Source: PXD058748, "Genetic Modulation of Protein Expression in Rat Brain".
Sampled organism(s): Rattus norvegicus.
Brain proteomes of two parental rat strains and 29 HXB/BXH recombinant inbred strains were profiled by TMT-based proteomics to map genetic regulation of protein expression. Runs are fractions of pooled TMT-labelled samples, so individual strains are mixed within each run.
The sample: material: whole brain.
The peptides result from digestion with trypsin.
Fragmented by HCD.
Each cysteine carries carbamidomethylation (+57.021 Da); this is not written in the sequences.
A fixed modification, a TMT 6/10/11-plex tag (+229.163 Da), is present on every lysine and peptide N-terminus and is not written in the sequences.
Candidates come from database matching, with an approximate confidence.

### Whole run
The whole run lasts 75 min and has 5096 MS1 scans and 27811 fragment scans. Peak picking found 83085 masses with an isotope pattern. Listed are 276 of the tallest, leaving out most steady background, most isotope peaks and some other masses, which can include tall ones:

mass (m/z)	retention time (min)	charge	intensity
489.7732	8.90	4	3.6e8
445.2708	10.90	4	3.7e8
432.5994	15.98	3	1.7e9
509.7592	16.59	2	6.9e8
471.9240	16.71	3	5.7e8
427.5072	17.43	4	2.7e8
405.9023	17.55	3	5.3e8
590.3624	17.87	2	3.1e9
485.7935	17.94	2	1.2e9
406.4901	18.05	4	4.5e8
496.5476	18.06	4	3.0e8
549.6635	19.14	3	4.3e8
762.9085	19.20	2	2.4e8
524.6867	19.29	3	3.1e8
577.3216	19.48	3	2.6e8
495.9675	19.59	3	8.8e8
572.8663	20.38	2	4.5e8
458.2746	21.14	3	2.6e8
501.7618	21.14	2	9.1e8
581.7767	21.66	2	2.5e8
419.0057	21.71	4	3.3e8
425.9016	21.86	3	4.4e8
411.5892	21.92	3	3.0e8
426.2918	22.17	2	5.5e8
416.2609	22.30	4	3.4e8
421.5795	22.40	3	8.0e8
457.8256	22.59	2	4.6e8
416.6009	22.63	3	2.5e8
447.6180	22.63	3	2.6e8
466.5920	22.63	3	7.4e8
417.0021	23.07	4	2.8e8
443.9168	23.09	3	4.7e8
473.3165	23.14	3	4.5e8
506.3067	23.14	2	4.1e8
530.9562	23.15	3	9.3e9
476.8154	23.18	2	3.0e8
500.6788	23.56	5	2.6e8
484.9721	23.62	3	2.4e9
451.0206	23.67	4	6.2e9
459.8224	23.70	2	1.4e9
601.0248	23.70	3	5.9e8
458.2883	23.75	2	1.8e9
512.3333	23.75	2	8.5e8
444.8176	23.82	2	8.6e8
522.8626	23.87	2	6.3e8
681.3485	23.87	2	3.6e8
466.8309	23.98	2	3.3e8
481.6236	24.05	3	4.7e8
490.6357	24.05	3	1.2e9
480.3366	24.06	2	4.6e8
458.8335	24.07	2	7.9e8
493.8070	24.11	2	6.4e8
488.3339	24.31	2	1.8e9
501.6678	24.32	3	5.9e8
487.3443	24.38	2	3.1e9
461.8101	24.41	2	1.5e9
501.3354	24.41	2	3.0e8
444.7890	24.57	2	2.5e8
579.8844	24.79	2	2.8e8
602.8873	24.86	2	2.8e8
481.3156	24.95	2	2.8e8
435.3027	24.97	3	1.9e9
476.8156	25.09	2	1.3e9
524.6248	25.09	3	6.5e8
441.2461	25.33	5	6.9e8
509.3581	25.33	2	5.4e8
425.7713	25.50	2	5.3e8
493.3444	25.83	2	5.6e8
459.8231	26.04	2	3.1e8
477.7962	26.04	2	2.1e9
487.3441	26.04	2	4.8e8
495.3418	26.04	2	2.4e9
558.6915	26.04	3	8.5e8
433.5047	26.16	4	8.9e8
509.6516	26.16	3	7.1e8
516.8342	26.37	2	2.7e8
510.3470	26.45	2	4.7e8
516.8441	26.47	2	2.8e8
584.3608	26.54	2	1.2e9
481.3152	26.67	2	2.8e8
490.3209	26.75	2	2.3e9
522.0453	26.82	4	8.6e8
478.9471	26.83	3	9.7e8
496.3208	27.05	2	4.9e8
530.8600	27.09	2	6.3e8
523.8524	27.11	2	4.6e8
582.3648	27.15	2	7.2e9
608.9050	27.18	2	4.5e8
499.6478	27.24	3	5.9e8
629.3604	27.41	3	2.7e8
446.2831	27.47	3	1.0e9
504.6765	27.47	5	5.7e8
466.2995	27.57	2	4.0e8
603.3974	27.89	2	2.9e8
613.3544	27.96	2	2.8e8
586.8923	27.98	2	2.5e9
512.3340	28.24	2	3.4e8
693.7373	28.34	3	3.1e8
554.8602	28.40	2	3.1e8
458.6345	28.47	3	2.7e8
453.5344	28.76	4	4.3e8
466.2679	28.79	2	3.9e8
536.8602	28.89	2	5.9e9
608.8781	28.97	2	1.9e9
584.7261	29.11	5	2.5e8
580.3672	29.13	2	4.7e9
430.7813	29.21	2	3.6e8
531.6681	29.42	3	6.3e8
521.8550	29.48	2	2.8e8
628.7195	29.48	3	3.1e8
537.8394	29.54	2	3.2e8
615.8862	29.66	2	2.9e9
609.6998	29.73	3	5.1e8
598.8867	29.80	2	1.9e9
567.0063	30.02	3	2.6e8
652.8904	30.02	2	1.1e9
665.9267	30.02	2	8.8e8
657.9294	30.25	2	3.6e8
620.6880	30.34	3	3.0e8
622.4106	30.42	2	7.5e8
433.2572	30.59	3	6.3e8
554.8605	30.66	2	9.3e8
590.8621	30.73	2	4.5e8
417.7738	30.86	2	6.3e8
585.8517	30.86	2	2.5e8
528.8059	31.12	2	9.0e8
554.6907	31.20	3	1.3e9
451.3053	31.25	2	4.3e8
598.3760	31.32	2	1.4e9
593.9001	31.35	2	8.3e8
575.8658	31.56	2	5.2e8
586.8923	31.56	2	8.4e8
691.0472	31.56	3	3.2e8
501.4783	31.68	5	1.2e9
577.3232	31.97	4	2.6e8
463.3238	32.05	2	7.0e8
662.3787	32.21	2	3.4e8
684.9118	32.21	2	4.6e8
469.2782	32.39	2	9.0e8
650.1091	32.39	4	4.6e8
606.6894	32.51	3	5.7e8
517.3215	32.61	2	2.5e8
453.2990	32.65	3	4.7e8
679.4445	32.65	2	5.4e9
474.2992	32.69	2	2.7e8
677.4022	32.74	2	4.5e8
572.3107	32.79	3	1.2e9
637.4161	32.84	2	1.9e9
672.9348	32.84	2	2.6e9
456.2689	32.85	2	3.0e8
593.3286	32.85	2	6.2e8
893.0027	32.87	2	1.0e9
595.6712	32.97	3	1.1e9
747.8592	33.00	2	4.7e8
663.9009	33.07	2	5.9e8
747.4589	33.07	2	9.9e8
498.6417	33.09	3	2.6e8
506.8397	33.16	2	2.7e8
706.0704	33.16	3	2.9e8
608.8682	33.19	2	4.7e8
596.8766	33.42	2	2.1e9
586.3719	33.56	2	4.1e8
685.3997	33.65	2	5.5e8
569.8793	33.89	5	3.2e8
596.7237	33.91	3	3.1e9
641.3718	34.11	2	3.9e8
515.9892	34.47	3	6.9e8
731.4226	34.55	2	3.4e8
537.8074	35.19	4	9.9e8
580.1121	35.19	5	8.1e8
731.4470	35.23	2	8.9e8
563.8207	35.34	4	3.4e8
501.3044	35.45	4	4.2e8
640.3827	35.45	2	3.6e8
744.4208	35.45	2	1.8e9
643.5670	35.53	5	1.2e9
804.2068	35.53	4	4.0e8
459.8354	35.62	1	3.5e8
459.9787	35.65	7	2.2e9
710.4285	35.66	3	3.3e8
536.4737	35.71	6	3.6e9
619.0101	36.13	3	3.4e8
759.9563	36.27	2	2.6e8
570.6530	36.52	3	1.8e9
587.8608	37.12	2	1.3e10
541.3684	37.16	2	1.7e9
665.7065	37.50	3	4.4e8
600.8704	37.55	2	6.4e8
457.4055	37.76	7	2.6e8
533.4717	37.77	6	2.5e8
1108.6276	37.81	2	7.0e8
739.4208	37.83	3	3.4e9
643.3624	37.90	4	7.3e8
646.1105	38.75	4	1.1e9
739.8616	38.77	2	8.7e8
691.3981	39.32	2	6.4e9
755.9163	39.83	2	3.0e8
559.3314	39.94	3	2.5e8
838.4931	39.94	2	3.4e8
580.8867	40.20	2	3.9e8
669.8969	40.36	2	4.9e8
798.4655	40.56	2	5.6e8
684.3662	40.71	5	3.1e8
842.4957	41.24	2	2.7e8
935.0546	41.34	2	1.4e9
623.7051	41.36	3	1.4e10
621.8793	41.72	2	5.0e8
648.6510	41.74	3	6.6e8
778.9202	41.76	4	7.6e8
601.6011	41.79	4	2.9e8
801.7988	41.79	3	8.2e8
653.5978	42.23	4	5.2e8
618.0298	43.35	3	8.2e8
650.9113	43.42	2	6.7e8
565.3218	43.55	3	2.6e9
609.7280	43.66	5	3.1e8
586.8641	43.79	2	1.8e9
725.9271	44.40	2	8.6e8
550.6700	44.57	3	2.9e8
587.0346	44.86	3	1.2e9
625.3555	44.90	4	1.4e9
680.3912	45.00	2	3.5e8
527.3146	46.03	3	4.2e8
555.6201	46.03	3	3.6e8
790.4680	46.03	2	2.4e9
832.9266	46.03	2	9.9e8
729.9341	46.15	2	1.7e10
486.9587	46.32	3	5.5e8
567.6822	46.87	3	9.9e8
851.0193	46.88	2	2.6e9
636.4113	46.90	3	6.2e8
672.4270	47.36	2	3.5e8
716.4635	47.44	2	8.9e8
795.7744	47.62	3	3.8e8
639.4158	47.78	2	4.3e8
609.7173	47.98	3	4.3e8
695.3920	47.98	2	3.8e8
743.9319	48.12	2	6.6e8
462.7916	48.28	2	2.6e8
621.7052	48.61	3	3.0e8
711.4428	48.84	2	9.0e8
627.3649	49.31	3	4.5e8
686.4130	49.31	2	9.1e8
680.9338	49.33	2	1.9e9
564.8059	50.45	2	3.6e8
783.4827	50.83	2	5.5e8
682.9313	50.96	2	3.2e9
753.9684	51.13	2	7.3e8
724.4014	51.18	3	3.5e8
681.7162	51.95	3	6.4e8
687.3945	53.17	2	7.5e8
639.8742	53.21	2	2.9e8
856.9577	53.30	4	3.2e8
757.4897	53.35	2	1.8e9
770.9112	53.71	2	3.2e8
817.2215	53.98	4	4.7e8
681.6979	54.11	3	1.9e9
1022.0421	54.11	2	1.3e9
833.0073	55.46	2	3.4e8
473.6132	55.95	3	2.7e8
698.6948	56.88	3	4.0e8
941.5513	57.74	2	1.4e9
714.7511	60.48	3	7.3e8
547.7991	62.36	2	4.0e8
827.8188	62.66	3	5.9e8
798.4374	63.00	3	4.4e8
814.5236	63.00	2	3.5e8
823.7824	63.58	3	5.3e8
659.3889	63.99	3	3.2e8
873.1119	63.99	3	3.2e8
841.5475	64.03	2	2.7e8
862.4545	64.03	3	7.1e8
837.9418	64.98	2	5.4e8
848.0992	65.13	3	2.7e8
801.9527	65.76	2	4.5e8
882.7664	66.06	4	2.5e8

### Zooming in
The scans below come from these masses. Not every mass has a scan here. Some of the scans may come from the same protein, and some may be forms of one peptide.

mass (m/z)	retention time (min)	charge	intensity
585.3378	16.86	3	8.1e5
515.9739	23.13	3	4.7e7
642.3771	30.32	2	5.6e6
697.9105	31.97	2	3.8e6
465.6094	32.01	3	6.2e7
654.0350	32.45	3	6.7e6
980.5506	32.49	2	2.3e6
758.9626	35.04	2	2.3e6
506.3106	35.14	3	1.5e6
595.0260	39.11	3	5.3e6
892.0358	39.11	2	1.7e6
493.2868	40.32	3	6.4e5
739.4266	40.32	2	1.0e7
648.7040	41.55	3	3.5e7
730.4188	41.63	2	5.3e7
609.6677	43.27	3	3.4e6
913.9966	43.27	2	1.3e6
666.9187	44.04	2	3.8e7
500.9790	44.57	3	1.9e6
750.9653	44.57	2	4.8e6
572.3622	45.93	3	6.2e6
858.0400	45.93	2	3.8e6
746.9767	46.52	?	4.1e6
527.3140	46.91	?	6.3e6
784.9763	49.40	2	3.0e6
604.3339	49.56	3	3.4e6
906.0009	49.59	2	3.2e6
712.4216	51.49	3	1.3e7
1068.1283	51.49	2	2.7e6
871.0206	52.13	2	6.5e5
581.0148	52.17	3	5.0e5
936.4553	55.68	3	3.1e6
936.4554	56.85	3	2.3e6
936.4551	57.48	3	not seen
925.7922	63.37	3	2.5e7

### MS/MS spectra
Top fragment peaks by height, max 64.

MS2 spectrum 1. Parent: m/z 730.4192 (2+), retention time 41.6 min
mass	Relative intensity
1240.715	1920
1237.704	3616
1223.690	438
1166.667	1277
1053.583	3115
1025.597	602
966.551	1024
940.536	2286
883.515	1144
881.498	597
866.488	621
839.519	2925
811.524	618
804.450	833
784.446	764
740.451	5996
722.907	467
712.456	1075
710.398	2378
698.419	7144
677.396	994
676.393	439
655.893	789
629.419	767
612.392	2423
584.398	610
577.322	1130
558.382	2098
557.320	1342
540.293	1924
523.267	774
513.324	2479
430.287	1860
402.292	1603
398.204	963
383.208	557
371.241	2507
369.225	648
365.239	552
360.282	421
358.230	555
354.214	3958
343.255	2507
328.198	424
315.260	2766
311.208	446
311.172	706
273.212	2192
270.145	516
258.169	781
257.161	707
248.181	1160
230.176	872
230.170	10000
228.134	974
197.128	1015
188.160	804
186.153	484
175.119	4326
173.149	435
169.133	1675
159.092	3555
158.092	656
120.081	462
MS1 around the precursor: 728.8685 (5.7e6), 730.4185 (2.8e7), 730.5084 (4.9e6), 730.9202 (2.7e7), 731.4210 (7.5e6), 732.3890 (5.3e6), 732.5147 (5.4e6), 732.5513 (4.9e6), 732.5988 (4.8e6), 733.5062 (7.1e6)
Call: LSM(ox)VQVWPVR
Certainty: confident, 99%
Peak labels: 158.092 y1-NH3, 159.092 imm. W, 175.119 y1, 230.170 tag ion, 257.161 y2-NH3, 315.260 a1, 343.255 b1, 354.214 y3-NH3, 371.241 y3, 383.208 int. VWP, 402.292 a2, 430.287 b2, 513.324 b3-CH4SO, 540.293 y4-NH3, 557.320 y4, 577.322 b3, 612.392 b4-CH4SO, 676.393 b4, 698.419 p-CH4SO 2+, 740.451 b5-CH4SO, 784.446 y6, 804.450 b5, 839.519 b6-CH4SO, 866.488 y7-NH3, 883.515 y7, 966.551 y8-CH4SO, 1025.597 b7-CH4SO, 1053.583 y9-CH4SO

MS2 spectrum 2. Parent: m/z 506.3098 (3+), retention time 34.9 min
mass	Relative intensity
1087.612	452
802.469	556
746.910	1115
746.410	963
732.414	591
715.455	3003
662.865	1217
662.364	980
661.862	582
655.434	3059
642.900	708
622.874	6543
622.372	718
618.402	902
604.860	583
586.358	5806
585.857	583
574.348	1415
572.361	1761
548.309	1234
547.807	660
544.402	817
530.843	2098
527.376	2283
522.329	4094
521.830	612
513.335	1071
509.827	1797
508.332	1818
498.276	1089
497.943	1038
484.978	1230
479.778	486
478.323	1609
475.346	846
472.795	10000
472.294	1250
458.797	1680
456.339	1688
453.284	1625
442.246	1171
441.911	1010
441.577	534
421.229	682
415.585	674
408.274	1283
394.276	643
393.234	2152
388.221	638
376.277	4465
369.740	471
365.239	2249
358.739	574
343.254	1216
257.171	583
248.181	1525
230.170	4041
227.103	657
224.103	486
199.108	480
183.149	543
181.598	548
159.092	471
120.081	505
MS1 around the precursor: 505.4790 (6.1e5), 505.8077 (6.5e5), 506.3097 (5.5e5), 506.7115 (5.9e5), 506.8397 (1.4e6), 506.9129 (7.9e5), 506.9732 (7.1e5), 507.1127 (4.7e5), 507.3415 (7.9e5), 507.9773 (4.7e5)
Call: LLAQM(ox)PLEK
Certainty: confident, 99%
Peak labels: 230.170 tag ion, 343.254 b1, 376.277 y1, 456.339 b2, 484.978 p-CH4SO 3+, 527.376 b3, 618.402 y3, 655.434 b4, 715.455 y4, 802.469 b5

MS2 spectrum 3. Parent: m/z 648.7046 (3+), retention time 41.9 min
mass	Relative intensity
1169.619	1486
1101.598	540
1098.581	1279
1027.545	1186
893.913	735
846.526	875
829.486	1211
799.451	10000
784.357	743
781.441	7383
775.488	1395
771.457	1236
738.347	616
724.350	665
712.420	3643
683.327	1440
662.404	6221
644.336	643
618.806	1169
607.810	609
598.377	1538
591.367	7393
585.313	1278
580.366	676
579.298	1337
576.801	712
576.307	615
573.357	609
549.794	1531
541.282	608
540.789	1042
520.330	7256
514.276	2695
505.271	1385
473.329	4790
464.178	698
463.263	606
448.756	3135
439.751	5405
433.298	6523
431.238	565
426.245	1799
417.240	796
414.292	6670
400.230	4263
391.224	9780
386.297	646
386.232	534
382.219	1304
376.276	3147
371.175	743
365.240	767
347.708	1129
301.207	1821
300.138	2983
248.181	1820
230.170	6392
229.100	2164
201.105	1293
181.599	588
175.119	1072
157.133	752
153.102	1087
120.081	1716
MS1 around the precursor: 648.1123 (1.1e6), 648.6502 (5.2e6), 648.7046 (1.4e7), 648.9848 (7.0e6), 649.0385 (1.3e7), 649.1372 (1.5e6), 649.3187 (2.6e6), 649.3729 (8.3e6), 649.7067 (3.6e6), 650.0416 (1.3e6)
Call: ALPSNSPMAALAASGK
Certainty: confident, 99%
Peak labels: 201.105 int. PM-CO, 229.100 int. PM, 230.170 tag ion, 300.138 int. PMA, 301.207 b1, 371.175 int. PMAA, 376.276 y1, 386.297 a2, 414.292 b2, 433.298 y2, 520.330 y3, 573.357 y4-H2O, 580.366 b4-H2O, 591.367 y4, 598.377 b4, 662.404 y5, 712.420 b5, 771.457 a6, 775.488 y6, 781.441 b6-H2O, 799.451 b6, 846.526 y7, 1027.545 b8, 1098.581 b9, 1169.619 b10

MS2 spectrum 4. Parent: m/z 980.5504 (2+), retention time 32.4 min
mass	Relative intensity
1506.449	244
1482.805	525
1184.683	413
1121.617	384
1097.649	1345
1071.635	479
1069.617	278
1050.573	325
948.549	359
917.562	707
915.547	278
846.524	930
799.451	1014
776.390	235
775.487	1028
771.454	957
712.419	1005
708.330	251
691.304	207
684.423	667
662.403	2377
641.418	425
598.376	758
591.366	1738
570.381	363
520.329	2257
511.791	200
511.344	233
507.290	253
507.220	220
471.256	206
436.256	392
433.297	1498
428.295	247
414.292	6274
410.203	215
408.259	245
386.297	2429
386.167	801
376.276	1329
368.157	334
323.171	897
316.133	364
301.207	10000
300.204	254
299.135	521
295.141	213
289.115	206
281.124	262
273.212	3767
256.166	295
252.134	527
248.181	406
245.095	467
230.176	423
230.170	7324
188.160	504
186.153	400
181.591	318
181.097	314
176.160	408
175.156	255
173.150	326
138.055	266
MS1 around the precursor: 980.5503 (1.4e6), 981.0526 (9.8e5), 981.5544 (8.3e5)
Compared with scan 3, this peptide measures about 15.99 Da heavier. Recurring here: that scan's b6, y1, y2, y3, y4, y5, y6 and y7.
Call: ALPSNSPM(ox)AALAASGK
Certainty: confident, 99%
Peak labels: 230.170 tag ion, 245.095 int. PM(ox), 256.166 int. AAL, 273.212 a1, 281.124 int. PSN-H2O, 289.115 int. SNS, 299.135 int. PSN, 301.207 b1, 316.133 int. PM(ox)A, 376.276 y1, 386.167 int. PSNS, 386.297 a2, 414.292 b2, 433.297 y2, 511.344 b3, 520.329 y3, 570.381 a4, 591.366 y4, 598.376 b4, 662.403 y5, 684.423 a5, 712.419 b5, 771.454 a6, 775.487 y6, 799.451 b6, 846.524 y7, 917.562 y8, 948.549 p-CH4SO 2+, 1050.573 b9-CH4SO, 1097.649 y10-CH4SO, 1121.617 b10-CH4SO, 1184.683 y11-CH4SO, 1482.805 y14-CH4SO

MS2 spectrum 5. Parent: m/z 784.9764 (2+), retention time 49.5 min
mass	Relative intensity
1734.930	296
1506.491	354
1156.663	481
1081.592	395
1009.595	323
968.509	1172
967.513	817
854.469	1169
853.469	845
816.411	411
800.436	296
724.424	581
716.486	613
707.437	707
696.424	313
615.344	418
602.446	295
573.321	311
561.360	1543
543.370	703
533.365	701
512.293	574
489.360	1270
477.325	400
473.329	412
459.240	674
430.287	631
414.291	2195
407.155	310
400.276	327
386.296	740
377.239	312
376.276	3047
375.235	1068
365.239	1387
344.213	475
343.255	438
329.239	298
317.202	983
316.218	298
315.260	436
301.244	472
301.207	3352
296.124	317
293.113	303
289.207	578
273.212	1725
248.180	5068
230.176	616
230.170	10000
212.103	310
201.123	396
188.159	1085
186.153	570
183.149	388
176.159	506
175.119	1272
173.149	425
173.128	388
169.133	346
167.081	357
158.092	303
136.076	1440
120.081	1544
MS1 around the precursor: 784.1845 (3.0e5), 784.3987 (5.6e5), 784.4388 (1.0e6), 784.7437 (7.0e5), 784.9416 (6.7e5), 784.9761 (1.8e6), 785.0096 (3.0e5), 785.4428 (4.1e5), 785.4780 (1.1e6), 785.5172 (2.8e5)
Call: ALFYENIIK
Certainty: confident, 99%
Peak labels: 120.081 imm. F, 136.076 imm. Y, 230.170 tag ion, 273.212 a1, 301.207 b1, 376.276 y1, 386.296 a2, 407.155 int. YEN, 414.291 b2, 489.360 y2, 533.365 a3, 561.360 b3, 602.446 y3, 696.424 a4, 716.486 y4, 724.424 b4, 853.469 b5, 967.513 b6

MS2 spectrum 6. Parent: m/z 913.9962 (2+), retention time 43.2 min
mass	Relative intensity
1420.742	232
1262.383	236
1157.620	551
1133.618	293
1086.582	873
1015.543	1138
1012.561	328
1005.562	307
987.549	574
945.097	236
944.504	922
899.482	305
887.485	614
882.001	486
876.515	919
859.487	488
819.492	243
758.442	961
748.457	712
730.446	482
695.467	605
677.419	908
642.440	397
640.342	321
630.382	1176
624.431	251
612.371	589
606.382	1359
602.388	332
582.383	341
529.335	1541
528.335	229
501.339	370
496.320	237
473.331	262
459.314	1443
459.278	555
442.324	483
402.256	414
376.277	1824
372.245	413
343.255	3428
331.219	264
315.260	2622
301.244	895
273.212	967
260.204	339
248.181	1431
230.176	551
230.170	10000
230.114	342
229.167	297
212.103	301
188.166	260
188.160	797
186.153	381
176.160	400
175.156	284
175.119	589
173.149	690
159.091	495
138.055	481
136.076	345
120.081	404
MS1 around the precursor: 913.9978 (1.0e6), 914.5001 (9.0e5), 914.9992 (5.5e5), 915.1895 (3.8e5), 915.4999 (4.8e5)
Call: LWTQEGAAAFM(ox)K
Certainty: confident, 99%
Peak labels: 120.081 imm. F, 159.091 imm. W, 230.170 tag ion, 315.260 a1, 343.255 b1, 376.277 y1, 459.314 y2-CH4SO, 501.339 a2, 529.335 b2, 602.388 a3, 606.382 y3-CH4SO, 612.371 b3-H2O, 630.382 b3, 677.419 y4-CH4SO, 730.446 a4, 748.457 y5-CH4SO, 758.442 b4, 819.492 y6-CH4SO, 859.487 a5, 876.515 y7-CH4SO, 882.001 p-CH4SO 2+, 887.485 b5, 944.504 b6, 987.549 a7, 1005.562 y8-CH4SO, 1015.543 b7, 1086.582 b8, 1133.618 y9-CH4SO, 1157.620 b9, 1420.742 y11-CH4SO

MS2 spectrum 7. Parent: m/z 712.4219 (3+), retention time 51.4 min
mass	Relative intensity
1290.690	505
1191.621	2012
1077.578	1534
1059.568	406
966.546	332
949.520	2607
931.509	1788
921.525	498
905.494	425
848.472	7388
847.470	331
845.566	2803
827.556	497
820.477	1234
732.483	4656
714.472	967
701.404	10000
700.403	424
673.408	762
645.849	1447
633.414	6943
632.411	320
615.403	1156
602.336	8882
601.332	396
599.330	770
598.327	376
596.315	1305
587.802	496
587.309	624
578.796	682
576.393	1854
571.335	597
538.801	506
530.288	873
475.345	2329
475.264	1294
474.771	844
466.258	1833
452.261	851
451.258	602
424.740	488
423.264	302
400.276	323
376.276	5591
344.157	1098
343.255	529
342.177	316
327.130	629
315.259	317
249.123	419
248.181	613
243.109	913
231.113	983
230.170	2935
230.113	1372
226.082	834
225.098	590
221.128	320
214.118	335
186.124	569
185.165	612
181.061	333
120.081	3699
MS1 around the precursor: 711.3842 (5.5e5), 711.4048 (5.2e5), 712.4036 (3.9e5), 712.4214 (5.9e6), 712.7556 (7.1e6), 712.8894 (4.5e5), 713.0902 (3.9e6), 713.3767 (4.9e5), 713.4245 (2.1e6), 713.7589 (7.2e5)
Call: LGSDVFTQNVIVGTVK
Certainty: confident, 99%
Peak labels: 120.081 imm. F, 186.124 int. NV-CO, 214.118 int. NV, 221.128 int. FT-CO, 230.113 int. TQ, 230.170 tag ion, 231.113 int. FT-H2O, 243.109 int. QN, 249.123 int. FT, 315.259 a1, 342.177 int. QNV, 343.255 b1, 344.157 int. TQN, 376.276 y1, 400.276 b2, 475.345 y2, 576.393 y3, 602.336 b4, 615.403 y4-H2O, 633.414 y4, 673.408 a5, 701.404 b5, 714.472 y5-H2O, 732.483 y5, 820.477 a6, 827.556 y6-H2O, 845.566 y6, 848.472 b6, 921.525 a7, 931.509 b7-H2O, 949.520 b7, 1059.568 b8-H2O, 1077.578 b8, 1191.621 b9, 1290.690 b10

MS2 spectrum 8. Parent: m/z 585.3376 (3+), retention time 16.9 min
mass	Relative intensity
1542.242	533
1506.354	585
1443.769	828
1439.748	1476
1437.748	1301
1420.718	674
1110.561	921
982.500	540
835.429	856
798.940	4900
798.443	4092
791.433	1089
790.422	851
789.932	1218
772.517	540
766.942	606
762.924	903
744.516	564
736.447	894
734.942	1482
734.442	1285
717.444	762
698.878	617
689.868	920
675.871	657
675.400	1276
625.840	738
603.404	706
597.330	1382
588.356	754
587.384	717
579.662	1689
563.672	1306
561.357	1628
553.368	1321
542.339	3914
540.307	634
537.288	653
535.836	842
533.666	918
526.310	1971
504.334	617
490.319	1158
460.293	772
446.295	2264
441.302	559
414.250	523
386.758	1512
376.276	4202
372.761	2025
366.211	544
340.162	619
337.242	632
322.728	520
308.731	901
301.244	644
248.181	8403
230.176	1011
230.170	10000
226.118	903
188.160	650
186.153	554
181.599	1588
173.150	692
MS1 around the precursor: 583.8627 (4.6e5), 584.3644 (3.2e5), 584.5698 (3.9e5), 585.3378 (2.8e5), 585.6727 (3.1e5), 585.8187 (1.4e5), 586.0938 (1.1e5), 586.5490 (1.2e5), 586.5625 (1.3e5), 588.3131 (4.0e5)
Call: GKGAFCNGQK
Certainty: confident, 99%
Peak labels: 230.170 tag ion, 322.728 b2 2+, 376.276 y1, 386.758 b4 2+, 460.293 b5 2+, 504.334 y2, 540.307 b6 2+, 561.357 y3, 579.662 p-NH3 3+, 597.330 b7 2+, 625.840 b8 2+, 675.400 y4, 689.868 b9 2+, 744.516 a4, 772.517 b4, 835.429 y5, 982.500 y6, 1110.561 y8

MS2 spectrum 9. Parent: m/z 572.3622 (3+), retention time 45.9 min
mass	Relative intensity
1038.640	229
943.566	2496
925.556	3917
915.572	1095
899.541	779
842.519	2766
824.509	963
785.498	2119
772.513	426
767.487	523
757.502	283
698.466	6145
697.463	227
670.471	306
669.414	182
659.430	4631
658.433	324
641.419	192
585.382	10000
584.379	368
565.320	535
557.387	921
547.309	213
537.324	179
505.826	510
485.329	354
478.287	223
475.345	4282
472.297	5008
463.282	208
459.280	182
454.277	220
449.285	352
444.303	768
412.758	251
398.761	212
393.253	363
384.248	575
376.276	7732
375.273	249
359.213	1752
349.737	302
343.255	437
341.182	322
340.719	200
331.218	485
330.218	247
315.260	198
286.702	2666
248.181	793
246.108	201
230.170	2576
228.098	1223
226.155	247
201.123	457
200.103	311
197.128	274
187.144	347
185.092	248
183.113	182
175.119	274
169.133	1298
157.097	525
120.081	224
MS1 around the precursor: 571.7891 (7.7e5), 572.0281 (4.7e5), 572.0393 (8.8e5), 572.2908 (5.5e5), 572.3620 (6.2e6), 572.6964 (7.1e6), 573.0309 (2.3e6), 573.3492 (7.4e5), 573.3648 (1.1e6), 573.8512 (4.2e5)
Call: ELILSGTLSPVK
Certainty: confident, 99%
Peak labels: 157.097 int. SP-CO, 169.133 int. PV-CO, 183.113 int. LS-H2O, 185.092 int. SP, 197.128 int. PV, 201.123 int. LS, 228.098 int. SGT-H2O, 230.170 tag ion, 246.108 int. SGT, 286.702 y3 2+, 330.218 y4 2+, 331.218 a1, 359.213 b1, 376.276 y1, 444.303 a2, 472.297 b2, 475.345 y2, 557.387 a3, 585.382 b3, 641.419 y4-H2O, 659.430 y4, 670.471 a4, 698.466 b4, 757.502 a5, 767.487 b5-H2O, 772.513 y5, 785.498 b5, 824.509 b6-H2O, 842.519 b6, 915.572 a7, 925.556 b7-H2O, 943.566 b7, 1038.640 b8-H2O

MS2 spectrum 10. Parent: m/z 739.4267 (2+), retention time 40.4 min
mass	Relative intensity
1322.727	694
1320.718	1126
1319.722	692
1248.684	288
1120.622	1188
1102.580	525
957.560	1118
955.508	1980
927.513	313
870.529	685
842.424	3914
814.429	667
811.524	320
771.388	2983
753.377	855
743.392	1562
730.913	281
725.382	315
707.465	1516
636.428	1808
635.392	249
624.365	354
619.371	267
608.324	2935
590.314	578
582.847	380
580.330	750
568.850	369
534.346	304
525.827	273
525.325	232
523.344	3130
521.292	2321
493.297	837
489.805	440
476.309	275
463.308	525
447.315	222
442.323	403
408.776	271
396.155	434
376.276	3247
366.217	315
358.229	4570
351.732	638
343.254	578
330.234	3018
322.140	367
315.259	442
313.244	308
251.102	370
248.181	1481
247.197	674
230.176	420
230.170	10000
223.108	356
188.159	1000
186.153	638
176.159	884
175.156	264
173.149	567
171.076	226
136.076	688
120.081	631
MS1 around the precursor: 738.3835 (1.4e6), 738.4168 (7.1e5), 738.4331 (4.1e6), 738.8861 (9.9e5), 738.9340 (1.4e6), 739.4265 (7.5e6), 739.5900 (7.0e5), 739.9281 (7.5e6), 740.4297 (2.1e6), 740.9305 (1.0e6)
Call: QYSYALFK
Certainty: confident, 99%
Peak labels: 120.081 imm. F, 136.076 imm. Y, 223.108 int. YS-CO, 230.170 tag ion, 251.102 int. YS, 322.140 int. SYA, 330.234 a1, 358.229 b1, 376.276 y1, 493.297 a2, 521.292 b2, 523.344 y2, 580.330 a3, 590.314 b3-H2O, 608.324 b3, 636.428 y3, 707.465 y4, 730.913 p-NH3 2+, 743.392 a4, 753.377 b4-H2O, 771.388 b4, 814.429 a5, 842.424 b5, 870.529 y5, 927.513 a6, 955.508 b6, 957.560 y6, 1102.580 b7, 1120.622 y7

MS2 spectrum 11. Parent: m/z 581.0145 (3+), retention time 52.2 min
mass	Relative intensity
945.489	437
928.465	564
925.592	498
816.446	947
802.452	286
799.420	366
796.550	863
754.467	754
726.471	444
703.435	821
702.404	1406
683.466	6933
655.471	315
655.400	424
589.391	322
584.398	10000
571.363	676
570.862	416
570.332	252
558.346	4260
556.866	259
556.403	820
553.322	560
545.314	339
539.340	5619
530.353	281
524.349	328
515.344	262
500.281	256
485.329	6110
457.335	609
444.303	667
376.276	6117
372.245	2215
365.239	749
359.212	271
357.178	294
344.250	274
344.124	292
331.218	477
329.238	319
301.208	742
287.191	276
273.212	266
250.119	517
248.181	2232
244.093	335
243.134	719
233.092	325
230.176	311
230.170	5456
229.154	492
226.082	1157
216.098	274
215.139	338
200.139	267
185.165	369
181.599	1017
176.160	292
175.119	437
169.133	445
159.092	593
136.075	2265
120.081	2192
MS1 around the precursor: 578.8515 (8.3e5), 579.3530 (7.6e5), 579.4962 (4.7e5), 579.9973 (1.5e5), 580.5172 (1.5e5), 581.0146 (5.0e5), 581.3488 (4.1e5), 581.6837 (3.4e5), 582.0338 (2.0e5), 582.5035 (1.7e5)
Call: AALVVLENYYK
Certainty: confident, 99%
Peak labels: 136.075 imm. Y, 215.139 int. LE-CO, 216.098 int. EN-CO, 226.082 int. EN-H2O, 230.170 tag ion, 243.134 int. LE, 244.093 int. EN, 273.212 a1, 301.208 b1, 344.250 a2, 357.178 int. LEN, 372.245 b2, 376.276 y1, 457.335 a3, 485.329 b3, 539.340 y2, 556.403 a4, 584.398 b4, 655.471 a5, 683.466 b5, 702.404 y3, 796.550 b6, 799.420 y4-NH3, 816.446 y4, 925.592 b7, 928.465 y5-NH3, 945.489 y5

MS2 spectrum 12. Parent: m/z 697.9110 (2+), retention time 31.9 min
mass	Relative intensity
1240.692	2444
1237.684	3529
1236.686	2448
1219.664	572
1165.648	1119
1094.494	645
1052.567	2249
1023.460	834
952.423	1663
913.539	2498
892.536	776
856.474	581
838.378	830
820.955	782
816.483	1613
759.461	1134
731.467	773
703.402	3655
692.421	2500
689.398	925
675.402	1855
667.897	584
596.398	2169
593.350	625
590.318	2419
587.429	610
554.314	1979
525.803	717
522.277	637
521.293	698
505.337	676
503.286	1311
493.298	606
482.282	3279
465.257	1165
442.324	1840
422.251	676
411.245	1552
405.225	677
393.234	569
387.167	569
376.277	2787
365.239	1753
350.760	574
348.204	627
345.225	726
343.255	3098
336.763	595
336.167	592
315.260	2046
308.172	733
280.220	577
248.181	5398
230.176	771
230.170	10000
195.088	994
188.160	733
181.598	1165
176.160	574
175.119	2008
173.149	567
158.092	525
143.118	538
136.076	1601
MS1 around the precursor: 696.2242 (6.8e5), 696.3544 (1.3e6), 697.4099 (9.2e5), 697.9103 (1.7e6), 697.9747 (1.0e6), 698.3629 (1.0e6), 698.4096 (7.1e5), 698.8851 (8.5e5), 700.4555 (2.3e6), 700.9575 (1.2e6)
Call: LCSIPIHGIR
Certainty: confident, 99%
Peak labels: 158.092 y1-NH3, 175.119 y1, 230.170 tag ion, 308.172 int. IHG, 315.260 a1, 343.255 b1, 345.225 y3, 348.204 int. PIH, 405.225 int. PIHG, 465.257 y4-NH3, 482.282 y4, 503.286 b2, 525.803 b7 2+, 554.314 b8 2+, 590.318 b3, 675.402 a4, 689.398 p-NH3 2+, 692.421 y6, 703.402 b4, 892.536 y8, 913.539 b6, 1052.567 y9

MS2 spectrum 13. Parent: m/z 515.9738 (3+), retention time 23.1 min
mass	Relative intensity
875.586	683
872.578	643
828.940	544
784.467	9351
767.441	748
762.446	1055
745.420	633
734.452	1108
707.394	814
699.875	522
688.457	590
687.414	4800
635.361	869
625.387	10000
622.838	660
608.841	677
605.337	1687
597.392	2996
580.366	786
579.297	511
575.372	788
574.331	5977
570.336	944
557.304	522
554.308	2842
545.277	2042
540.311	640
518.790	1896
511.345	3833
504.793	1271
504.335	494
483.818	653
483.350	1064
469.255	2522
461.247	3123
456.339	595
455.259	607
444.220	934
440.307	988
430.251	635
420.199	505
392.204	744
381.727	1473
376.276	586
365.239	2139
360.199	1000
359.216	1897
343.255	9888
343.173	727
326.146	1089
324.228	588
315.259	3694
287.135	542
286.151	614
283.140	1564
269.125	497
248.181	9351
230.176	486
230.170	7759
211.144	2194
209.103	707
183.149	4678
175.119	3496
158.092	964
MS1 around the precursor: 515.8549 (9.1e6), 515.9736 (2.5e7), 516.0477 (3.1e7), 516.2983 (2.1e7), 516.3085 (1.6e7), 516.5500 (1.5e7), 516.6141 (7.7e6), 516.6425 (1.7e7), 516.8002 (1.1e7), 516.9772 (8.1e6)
Call: LPANHPLLTGQR
Certainty: confident, 99%
Peak labels: 158.092 y1-NH3, 175.119 y1, 183.149 int. PL-CO, 211.144 int. PL, 230.170 tag ion, 269.125 int. TGQ-H2O, 283.140 int. PAN, 286.151 y2-NH3, 287.135 int. TGQ, 315.259 a1, 324.228 int. PLL, 343.173 y3-NH3, 343.255 b1, 360.199 y3, 381.727 b5 2+, 420.199 int. PANH, 430.251 b6 2+, 440.307 b2, 444.220 y4-NH3, 461.247 y4, 483.350 a3, 511.345 b3, 557.304 y5-NH3, 574.331 y5, 597.392 a4, 625.387 b4, 687.414 y6, 734.452 a5, 745.420 b5-NH3, 762.446 b5, 767.441 y7-NH3, 784.467 y7

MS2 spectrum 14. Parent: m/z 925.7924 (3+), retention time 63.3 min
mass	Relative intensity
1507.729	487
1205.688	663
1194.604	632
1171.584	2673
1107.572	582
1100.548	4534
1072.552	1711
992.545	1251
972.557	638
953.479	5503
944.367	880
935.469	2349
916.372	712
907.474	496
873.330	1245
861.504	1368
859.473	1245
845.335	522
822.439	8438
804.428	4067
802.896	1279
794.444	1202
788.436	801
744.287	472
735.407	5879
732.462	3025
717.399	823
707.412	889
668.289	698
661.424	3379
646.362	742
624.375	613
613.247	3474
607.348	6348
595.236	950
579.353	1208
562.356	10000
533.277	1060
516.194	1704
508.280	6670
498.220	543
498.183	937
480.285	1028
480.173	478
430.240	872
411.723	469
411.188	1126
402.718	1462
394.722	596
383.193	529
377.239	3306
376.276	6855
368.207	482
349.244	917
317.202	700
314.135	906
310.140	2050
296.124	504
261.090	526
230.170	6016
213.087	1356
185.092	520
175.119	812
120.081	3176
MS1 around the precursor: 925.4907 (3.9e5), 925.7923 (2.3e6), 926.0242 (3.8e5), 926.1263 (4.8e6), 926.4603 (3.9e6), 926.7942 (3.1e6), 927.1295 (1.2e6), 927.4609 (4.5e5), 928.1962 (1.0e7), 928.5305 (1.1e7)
Call: FMVQSMFAPPDTSDMEAVWK
Certainty: confident, 99%
Peak labels: 120.081 imm. F, 185.092 int. PD-CO, 213.087 int. PD, 230.170 tag ion, 261.090 int. ME, 296.124 int. PDT-H2O, 310.140 int. PPD, 314.135 int. PDT, 349.244 a1, 376.276 y1, 377.239 b1, 411.188 int. PPDT, 480.285 a2, 498.220 int. PPDTS, 508.280 b2, 516.194 int. PDTSD, 562.356 y2, 579.353 a3, 607.348 b3, 613.247 int. PPDTSD, 661.424 y3, 707.412 a4, 717.399 b4-H2O, 732.462 y4, 735.407 b4, 794.444 a5, 802.896 y12 2+, 804.428 b5-H2O, 822.439 b5, 861.504 y5, 935.469 b6-H2O, 953.479 b6, 992.545 y6, 1072.552 a7, 1100.548 b7, 1107.572 y7, 1171.584 b8, 1194.604 y8, 1507.729 y11

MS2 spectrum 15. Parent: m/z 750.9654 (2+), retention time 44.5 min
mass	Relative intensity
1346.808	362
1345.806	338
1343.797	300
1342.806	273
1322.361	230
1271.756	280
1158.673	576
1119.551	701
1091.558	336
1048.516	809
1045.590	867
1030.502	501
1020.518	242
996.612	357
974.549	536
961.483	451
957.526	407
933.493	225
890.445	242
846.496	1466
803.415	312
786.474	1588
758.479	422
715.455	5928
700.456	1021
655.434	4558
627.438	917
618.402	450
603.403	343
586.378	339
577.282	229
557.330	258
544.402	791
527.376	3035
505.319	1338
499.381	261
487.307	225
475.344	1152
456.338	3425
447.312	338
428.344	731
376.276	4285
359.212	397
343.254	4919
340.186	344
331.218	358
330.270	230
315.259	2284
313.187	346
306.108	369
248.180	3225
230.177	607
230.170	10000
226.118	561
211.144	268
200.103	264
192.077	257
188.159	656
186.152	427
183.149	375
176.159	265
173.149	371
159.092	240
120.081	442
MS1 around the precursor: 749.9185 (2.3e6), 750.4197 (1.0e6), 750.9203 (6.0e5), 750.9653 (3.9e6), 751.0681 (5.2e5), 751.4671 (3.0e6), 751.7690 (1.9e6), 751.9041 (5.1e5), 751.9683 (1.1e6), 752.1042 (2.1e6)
Compared with scan 2, this peptide measures about 15.99 Da lighter. Recurring here: scan 2's b1, b2, b3, b4, y1, y3 and y4. Moved by the same mass: scan 2's b5 to 786.474.
Call: LLAQMPLEK
Certainty: confident, 99%
Peak labels: 183.149 int. PL-CO, 200.103 int. AQ, 211.144 int. PL, 230.170 tag ion, 313.187 int. LAQ, 315.259 a1, 340.186 int. PLE, 343.254 b1, 376.276 y1, 428.344 a2, 456.338 b2, 487.307 y2-H2O, 499.381 a3, 505.319 y2, 527.376 b3, 618.402 y3, 627.438 a4, 655.434 b4, 715.455 y4, 758.479 a5, 786.474 b5, 846.496 y5, 957.526 y6-NH3, 974.549 y6, 996.612 b7, 1045.590 y7, 1158.673 y8

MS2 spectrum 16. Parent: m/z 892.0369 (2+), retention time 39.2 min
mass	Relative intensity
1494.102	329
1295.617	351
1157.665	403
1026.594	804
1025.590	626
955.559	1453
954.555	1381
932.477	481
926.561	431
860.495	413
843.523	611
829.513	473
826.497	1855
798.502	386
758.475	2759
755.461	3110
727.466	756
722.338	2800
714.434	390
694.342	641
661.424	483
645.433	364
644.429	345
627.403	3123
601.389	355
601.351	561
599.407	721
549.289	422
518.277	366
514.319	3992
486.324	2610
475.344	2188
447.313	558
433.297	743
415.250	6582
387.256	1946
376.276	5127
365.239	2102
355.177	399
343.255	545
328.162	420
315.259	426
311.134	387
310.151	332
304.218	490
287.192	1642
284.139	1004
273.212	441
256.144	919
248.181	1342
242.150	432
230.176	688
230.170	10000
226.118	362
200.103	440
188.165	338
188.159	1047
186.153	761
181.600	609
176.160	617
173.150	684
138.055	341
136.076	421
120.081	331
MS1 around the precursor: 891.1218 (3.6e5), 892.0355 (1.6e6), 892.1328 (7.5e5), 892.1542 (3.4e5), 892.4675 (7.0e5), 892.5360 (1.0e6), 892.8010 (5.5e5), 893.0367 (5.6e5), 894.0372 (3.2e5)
Call: GQVLQAQAPWVK
Certainty: confident, 99%
Peak labels: 200.103 int. QA, 230.170 tag ion, 242.150 int. LQ, 256.144 int. PW-CO, 284.139 int. PW, 287.192 b1, 328.162 int. QAQ, 355.177 int. APW, 376.276 y1, 387.256 a2, 415.250 b2, 475.344 y2, 486.324 a3, 514.319 b3, 599.407 a4, 627.403 b4, 661.424 y3, 727.466 a5, 755.461 b5, 758.475 y4, 798.502 a6, 826.497 b6, 829.513 y5, 926.561 a7, 954.555 b7, 955.559 b7 isotope, 1025.590 b8, 1026.594 b8 isotope

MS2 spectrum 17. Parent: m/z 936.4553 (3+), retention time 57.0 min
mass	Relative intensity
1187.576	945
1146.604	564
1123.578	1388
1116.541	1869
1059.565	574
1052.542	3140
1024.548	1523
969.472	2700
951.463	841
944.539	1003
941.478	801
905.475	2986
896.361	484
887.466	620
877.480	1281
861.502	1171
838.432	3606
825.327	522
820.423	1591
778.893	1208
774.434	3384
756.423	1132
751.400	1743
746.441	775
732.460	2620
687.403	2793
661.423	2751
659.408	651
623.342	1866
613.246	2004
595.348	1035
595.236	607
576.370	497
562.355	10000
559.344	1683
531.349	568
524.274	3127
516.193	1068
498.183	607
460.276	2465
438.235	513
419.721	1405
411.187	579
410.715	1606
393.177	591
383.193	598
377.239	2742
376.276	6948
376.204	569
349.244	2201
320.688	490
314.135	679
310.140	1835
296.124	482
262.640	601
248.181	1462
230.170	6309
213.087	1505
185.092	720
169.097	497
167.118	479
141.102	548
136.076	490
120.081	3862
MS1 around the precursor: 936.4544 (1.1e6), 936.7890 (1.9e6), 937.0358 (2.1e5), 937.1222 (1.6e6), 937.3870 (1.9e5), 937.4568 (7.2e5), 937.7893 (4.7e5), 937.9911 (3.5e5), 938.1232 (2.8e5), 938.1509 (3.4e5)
Relative to scan 14, the neutral mass is about 31.99 Da heavier. Shared peaks include scan 14's b1, y1, y2, y3, y4 and y5.
Call: FM(ox)VQSMFAPPDTSDM(ox)EAVWK
Certainty: confident, 99%
Peak labels: 120.081 imm. F, 141.102 int. AP-CO, 169.097 int. AP, 185.092 int. PD-CO, 213.087 int. PD, 230.170 tag ion, 296.124 int. PDT-H2O, 310.140 int. PPD, 314.135 int. PDT, 349.244 a1, 376.276 y1, 377.239 b1, 411.187 int. PPDT, 460.276 b2-CH4SO, 516.193 int. PDTSD, 524.274 b2, 559.344 b3-CH4SO, 562.355 y2, 595.348 a3, 613.246 int. PPDTSD, 623.342 b3, 661.423 y3, 687.403 b4-CH4SO, 732.460 y4, 751.400 b4, 774.434 b5-CH4SO, 820.423 b5-H2O, 838.432 b5, 861.502 y5, 905.475 b6-CH4SO, 941.478 a6, 944.539 y6-CH4SO, 951.463 b6-H2O, 969.472 b6, 1052.542 b7-CH4SO, 1059.565 y7-CH4SO, 1116.541 b7, 1123.578 b8-CH4SO, 1146.604 y8-CH4SO, 1187.576 b8

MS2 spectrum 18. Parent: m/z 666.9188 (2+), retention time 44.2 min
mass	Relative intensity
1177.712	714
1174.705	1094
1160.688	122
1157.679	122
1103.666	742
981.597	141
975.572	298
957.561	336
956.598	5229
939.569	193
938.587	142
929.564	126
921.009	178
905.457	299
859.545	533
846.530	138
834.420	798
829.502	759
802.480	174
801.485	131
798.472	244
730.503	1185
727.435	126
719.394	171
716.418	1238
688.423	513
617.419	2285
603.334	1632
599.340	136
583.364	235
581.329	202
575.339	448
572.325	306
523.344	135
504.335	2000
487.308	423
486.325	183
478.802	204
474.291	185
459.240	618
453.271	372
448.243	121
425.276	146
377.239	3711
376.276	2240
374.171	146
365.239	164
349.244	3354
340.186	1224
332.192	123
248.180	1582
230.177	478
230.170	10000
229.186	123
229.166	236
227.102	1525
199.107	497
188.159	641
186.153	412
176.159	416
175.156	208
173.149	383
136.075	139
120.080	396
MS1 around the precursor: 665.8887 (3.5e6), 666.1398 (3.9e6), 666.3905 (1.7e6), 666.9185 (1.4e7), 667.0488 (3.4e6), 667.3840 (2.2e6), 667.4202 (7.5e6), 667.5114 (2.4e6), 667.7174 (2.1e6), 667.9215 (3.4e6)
Call: FPEILQK
Certainty: confident, 99%
Peak labels: 120.080 imm. F, 199.107 int. PE-CO, 227.102 int. PE, 230.170 tag ion, 340.186 int. PEI, 349.244 a1, 376.276 y1, 377.239 b1, 453.271 int. PEIL, 474.291 b2, 478.802 y6 2+, 486.325 y2-H2O, 487.308 y2-NH3, 504.335 y2, 575.339 a3, 581.329 int. PEILQ, 603.334 b3, 617.419 y3, 688.423 a4, 716.418 b4, 730.503 y4, 829.502 b5, 859.545 y5, 929.564 a6, 938.587 y6-H2O, 939.569 y6-NH3, 956.598 y6, 957.561 b6

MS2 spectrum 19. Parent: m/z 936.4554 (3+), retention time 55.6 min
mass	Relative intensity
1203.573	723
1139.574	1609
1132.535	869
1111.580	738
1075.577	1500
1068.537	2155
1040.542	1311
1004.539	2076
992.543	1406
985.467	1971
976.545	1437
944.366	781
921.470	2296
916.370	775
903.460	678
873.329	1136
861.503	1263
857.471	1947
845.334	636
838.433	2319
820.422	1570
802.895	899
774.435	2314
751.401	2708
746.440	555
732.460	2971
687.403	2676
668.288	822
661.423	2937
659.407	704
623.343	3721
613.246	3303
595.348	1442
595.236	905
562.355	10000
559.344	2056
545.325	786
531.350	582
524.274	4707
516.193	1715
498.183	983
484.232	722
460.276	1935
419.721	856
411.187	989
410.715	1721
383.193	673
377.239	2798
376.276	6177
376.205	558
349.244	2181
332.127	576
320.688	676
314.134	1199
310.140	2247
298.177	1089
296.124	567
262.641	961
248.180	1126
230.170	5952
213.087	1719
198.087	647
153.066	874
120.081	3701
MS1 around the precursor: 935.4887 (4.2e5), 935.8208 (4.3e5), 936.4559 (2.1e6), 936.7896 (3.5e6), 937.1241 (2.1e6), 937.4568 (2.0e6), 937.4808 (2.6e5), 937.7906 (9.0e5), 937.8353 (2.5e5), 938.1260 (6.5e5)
The same precursor as scan 17. A modification may sit on another residue here, which would move the fragments between the two sites. Shared peaks include scan 17's b3, b4, b5, y1, y2, y3, y4 and y5.
Call: FM(ox)VQSM(ox)FAPPDTSDMEAVWK
Certainty: confident, 99%
Peak labels: 120.081 imm. F, 213.087 int. PD, 230.170 tag ion, 296.124 int. PDT-H2O, 310.140 int. PPD, 314.134 int. PDT, 332.127 int. MEA, 349.244 a1, 376.276 y1, 377.239 b1, 411.187 int. PPDT, 460.276 b2-CH4SO, 516.193 int. PDTSD, 524.274 b2, 545.325 y2-NH3, 559.344 b3-CH4SO, 562.355 y2, 595.348 a3, 613.246 int. PPDTSD, 623.343 b3, 661.423 y3, 687.403 b4-CH4SO, 732.460 y4, 751.401 b4, 774.435 b5-CH4SO, 802.895 y12 2+, 820.422 b5-H2O, 838.433 b5, 861.503 y5, 921.470 b6-CH4SO, 985.467 b6, 992.543 y6, 1068.537 b7-CH4SO, 1132.535 b7, 1139.574 b8-CH4SO, 1203.573 b8

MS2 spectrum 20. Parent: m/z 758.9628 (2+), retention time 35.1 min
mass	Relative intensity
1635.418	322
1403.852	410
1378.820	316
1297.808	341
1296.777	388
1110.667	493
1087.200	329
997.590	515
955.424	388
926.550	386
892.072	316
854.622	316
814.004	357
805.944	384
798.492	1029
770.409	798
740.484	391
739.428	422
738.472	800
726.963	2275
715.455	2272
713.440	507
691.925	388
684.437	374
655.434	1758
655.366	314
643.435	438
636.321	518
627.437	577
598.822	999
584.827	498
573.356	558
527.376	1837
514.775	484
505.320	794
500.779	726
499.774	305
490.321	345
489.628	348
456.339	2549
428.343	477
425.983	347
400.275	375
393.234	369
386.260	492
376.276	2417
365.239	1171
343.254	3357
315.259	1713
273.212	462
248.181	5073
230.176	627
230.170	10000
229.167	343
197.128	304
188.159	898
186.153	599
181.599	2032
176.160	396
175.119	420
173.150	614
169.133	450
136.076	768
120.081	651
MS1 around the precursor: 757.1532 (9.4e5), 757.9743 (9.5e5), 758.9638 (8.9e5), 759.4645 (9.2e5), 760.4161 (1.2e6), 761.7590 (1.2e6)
The same neutral mass as scan 2, at another charge and at about the same time. Shared peaks include scan 2's b1, b2, b3, b4, y1 and y4.
Call: LLAQM(ox)PLEK
Certainty: confident, 99%
Peak labels: 230.170 tag ion, 315.259 a1, 343.254 b1, 376.276 y1, 428.343 a2, 456.339 b2, 505.320 y2, 527.376 b3, 627.437 a4, 655.434 b4, 715.455 y4, 726.963 p-CH4SO 2+, 738.472 b5-CH4SO, 798.492 y5-CH4SO, 926.550 y6-CH4SO, 997.590 y7-CH4SO, 1110.667 y8-CH4SO

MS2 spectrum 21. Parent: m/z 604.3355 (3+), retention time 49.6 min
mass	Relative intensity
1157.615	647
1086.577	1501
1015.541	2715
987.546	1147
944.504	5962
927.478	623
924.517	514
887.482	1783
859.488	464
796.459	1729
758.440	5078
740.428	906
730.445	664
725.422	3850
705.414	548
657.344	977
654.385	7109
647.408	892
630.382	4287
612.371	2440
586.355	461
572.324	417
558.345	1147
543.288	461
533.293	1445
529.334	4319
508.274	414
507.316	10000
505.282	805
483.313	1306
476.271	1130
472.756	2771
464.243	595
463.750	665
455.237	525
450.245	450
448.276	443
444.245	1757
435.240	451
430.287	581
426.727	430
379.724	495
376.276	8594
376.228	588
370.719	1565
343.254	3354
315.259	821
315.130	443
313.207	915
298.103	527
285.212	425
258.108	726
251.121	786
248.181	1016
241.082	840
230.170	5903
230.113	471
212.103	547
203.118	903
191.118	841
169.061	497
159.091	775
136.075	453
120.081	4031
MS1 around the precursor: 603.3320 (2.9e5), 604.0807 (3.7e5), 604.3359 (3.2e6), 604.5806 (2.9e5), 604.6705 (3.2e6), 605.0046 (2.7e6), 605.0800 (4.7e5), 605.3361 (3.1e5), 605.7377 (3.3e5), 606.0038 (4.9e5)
Relative to scan 6, the neutral mass is about 15.99 Da lighter. The peaks in common include scan 6's b3, b4, b5, b6, b7, b8, b9 and y1.
Call: LWTQEGAAAFMK
Certainty: confident, 99%
Peak labels: 120.081 imm. F, 159.091 imm. W, 212.103 int. TQ-H2O, 230.113 int. TQ, 230.170 tag ion, 258.108 int. QE, 315.130 int. QEG, 315.259 a1, 343.254 b1, 376.276 y1, 507.316 y2, 529.334 b2, 612.371 b3-H2O, 630.382 b3, 654.385 y3, 725.422 y4, 730.445 a4, 740.428 b4-H2O, 758.440 b4, 796.459 y5, 859.488 a5, 887.482 b5, 924.517 y7, 927.478 b6-NH3, 944.504 b6, 987.546 a7, 1015.541 b7, 1086.577 b8, 1157.615 b9

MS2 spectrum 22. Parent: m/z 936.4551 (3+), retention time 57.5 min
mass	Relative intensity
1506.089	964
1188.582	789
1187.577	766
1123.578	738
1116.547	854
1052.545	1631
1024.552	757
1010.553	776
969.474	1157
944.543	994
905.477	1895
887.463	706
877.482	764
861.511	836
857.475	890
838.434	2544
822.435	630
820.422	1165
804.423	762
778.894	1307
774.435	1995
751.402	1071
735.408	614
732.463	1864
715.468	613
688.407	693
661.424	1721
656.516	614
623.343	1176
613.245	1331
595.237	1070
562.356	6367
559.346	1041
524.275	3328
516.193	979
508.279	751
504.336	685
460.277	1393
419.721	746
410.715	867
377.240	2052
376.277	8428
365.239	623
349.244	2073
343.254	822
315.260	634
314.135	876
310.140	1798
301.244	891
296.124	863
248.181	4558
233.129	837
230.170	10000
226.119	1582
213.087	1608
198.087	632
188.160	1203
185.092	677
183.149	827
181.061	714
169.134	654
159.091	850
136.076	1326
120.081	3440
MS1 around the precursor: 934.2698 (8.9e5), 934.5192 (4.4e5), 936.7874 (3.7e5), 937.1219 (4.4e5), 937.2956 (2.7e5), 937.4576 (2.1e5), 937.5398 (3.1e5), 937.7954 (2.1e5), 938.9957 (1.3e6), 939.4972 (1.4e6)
Same precursor as scan 17. Shared peaks include that scan's b6, b7, b8, y1, y2, y3, y4 and y5.
Call: FM(ox)VQSMFAPPDTSDM(ox)EAVWK
Certainty: confident, 99%
Peak labels: 120.081 imm. F, 159.091 imm. W, 185.092 int. PD-CO, 213.087 int. PD, 230.170 tag ion, 296.124 int. PDT-H2O, 310.140 int. PPD, 314.135 int. PDT, 349.244 a1, 376.277 y1, 377.240 b1, 460.277 b2-CH4SO, 516.193 int. PDTSD, 524.275 b2, 559.346 b3-CH4SO, 562.356 y2, 613.245 int. PPDTSD, 623.343 b3, 661.424 y3, 732.463 y4, 751.402 b4, 774.435 b5-CH4SO, 820.422 b5-H2O, 838.434 b5, 861.511 y5, 905.477 b6-CH4SO, 944.543 y6-CH4SO, 969.474 b6, 1052.545 b7-CH4SO, 1116.547 b7, 1123.578 y7, 1187.577 b8, 1188.582 b8 isotope

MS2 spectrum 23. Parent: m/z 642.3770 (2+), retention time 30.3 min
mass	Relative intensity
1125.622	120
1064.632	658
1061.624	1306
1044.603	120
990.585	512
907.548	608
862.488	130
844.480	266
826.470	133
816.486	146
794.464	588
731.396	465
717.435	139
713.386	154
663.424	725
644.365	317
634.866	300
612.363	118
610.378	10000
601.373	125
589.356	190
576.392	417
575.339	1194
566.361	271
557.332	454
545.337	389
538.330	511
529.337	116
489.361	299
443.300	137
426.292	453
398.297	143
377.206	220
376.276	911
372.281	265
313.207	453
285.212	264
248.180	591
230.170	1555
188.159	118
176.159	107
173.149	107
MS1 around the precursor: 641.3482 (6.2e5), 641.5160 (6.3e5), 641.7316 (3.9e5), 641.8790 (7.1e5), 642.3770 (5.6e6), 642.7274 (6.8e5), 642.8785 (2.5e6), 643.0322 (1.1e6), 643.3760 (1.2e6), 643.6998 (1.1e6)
Call: M(ox)LMSSIK
Certainty: probable, 90%
Peak labels: 230.170 tag ion, 376.276 y1, 377.206 b1, 426.292 b2-CH4SO, 489.361 y2, 557.332 b3-CH4SO, 576.392 y3, 610.378 p-CH4SO 2+, 644.365 b4-CH4SO, 663.424 y4, 731.396 b5-CH4SO, 794.464 y5, 844.480 b6-CH4SO, 907.548 y6

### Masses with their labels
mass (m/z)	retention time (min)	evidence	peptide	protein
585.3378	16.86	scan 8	GKGAFCNGQK	Impa1
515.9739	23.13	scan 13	LPANHPLLTGQR	Atp6v1a
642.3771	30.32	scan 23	M(ox)LMSSIK	Impa1
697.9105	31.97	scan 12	LCSIPIHGIR	Impa1
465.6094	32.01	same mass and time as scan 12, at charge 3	LCSIPIHGIR	Impa1
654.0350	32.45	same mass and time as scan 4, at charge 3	ALPSNSPM(ox)AALAASGK	Vapb
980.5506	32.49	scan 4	ALPSNSPM(ox)AALAASGK	Vapb
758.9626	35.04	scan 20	LLAQM(ox)PLEK	Fry
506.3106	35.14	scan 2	LLAQM(ox)PLEK	Fry
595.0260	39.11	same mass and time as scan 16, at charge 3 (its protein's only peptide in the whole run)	GQVLQAQAPWVK	Ddo (rests on one peptide)
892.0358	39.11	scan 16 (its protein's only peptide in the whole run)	GQVLQAQAPWVK	Ddo (rests on one peptide)
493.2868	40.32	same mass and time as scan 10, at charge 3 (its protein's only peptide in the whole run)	QYSYALFK	Hcn1 (or a close relative) (rests on one peptide)
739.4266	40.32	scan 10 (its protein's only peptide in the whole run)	QYSYALFK	Hcn1 (or a close relative) (rests on one peptide)
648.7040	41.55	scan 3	ALPSNSPMAALAASGK	Vapb
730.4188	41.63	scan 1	LSM(ox)VQVWPVR	Atp6v1a
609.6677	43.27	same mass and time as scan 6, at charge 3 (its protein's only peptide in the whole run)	LWTQEGAAAFM(ox)K	Slc25a18 (rests on one peptide)
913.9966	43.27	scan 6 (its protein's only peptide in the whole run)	LWTQEGAAAFM(ox)K	Slc25a18 (rests on one peptide)
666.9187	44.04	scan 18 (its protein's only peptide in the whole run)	FPEILQK	Rars1 (rests on one peptide)
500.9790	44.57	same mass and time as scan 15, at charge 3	LLAQMPLEK	Fry
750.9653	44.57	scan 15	LLAQMPLEK	Fry
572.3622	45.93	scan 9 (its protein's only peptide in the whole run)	ELILSGTLSPVK	Ptar1 (rests on one peptide)
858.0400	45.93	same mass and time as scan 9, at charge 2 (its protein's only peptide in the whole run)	ELILSGTLSPVK	Ptar1 (rests on one peptide)
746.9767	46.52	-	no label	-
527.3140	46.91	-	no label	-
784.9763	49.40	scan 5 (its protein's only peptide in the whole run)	ALFYENIIK	Dock5 (rests on one peptide)
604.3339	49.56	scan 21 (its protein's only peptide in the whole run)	LWTQEGAAAFMK	Slc25a18 (rests on one peptide)
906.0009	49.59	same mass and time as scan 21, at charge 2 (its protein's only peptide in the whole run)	LWTQEGAAAFMK	Slc25a18 (rests on one peptide)
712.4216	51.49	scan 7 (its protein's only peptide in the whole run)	LGSDVFTQNVIVGTVK	Pnpla8 (rests on one peptide)
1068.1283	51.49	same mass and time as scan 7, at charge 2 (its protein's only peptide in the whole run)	LGSDVFTQNVIVGTVK	Pnpla8 (rests on one peptide)
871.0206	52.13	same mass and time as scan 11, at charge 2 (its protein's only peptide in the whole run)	AALVVLENYYK	Vangl1 (rests on one peptide)
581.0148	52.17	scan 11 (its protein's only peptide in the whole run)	AALVVLENYYK	Vangl1 (rests on one peptide)
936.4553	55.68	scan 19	FM(ox)VQSM(ox)FAPPDTSDMEAVWK	Vapb
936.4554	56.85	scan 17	FM(ox)VQSMFAPPDTSDM(ox)EAVWK	Vapb
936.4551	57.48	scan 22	FM(ox)VQSMFAPPDTSDM(ox)EAVWK	Vapb
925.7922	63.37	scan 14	FMVQSMFAPPDTSDMEAVWK	Vapb

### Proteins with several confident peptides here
- Scans 1 and 13: 2 peptides of V-type proton ATPase catalytic subunit A (Atp6v1a, A0A1W2Q641). These scans cover residues 249-258 and 267-278 of its 663 residues.
- Scans 3, 4, 14, 17, 19 and 22: 2 peptides of Vesicle-associated membrane protein-associated protein B (Vapb, Q9Z269). These scans cover residues 88-107 and 201-216 of its 243 residues.
- Scans 8, 12 and 23: 3 peptides of Inositol monophosphatase 1 (Impa1, P97697). These scans cover residues 53-59, 136-145 and 182-191 of its 277 residues.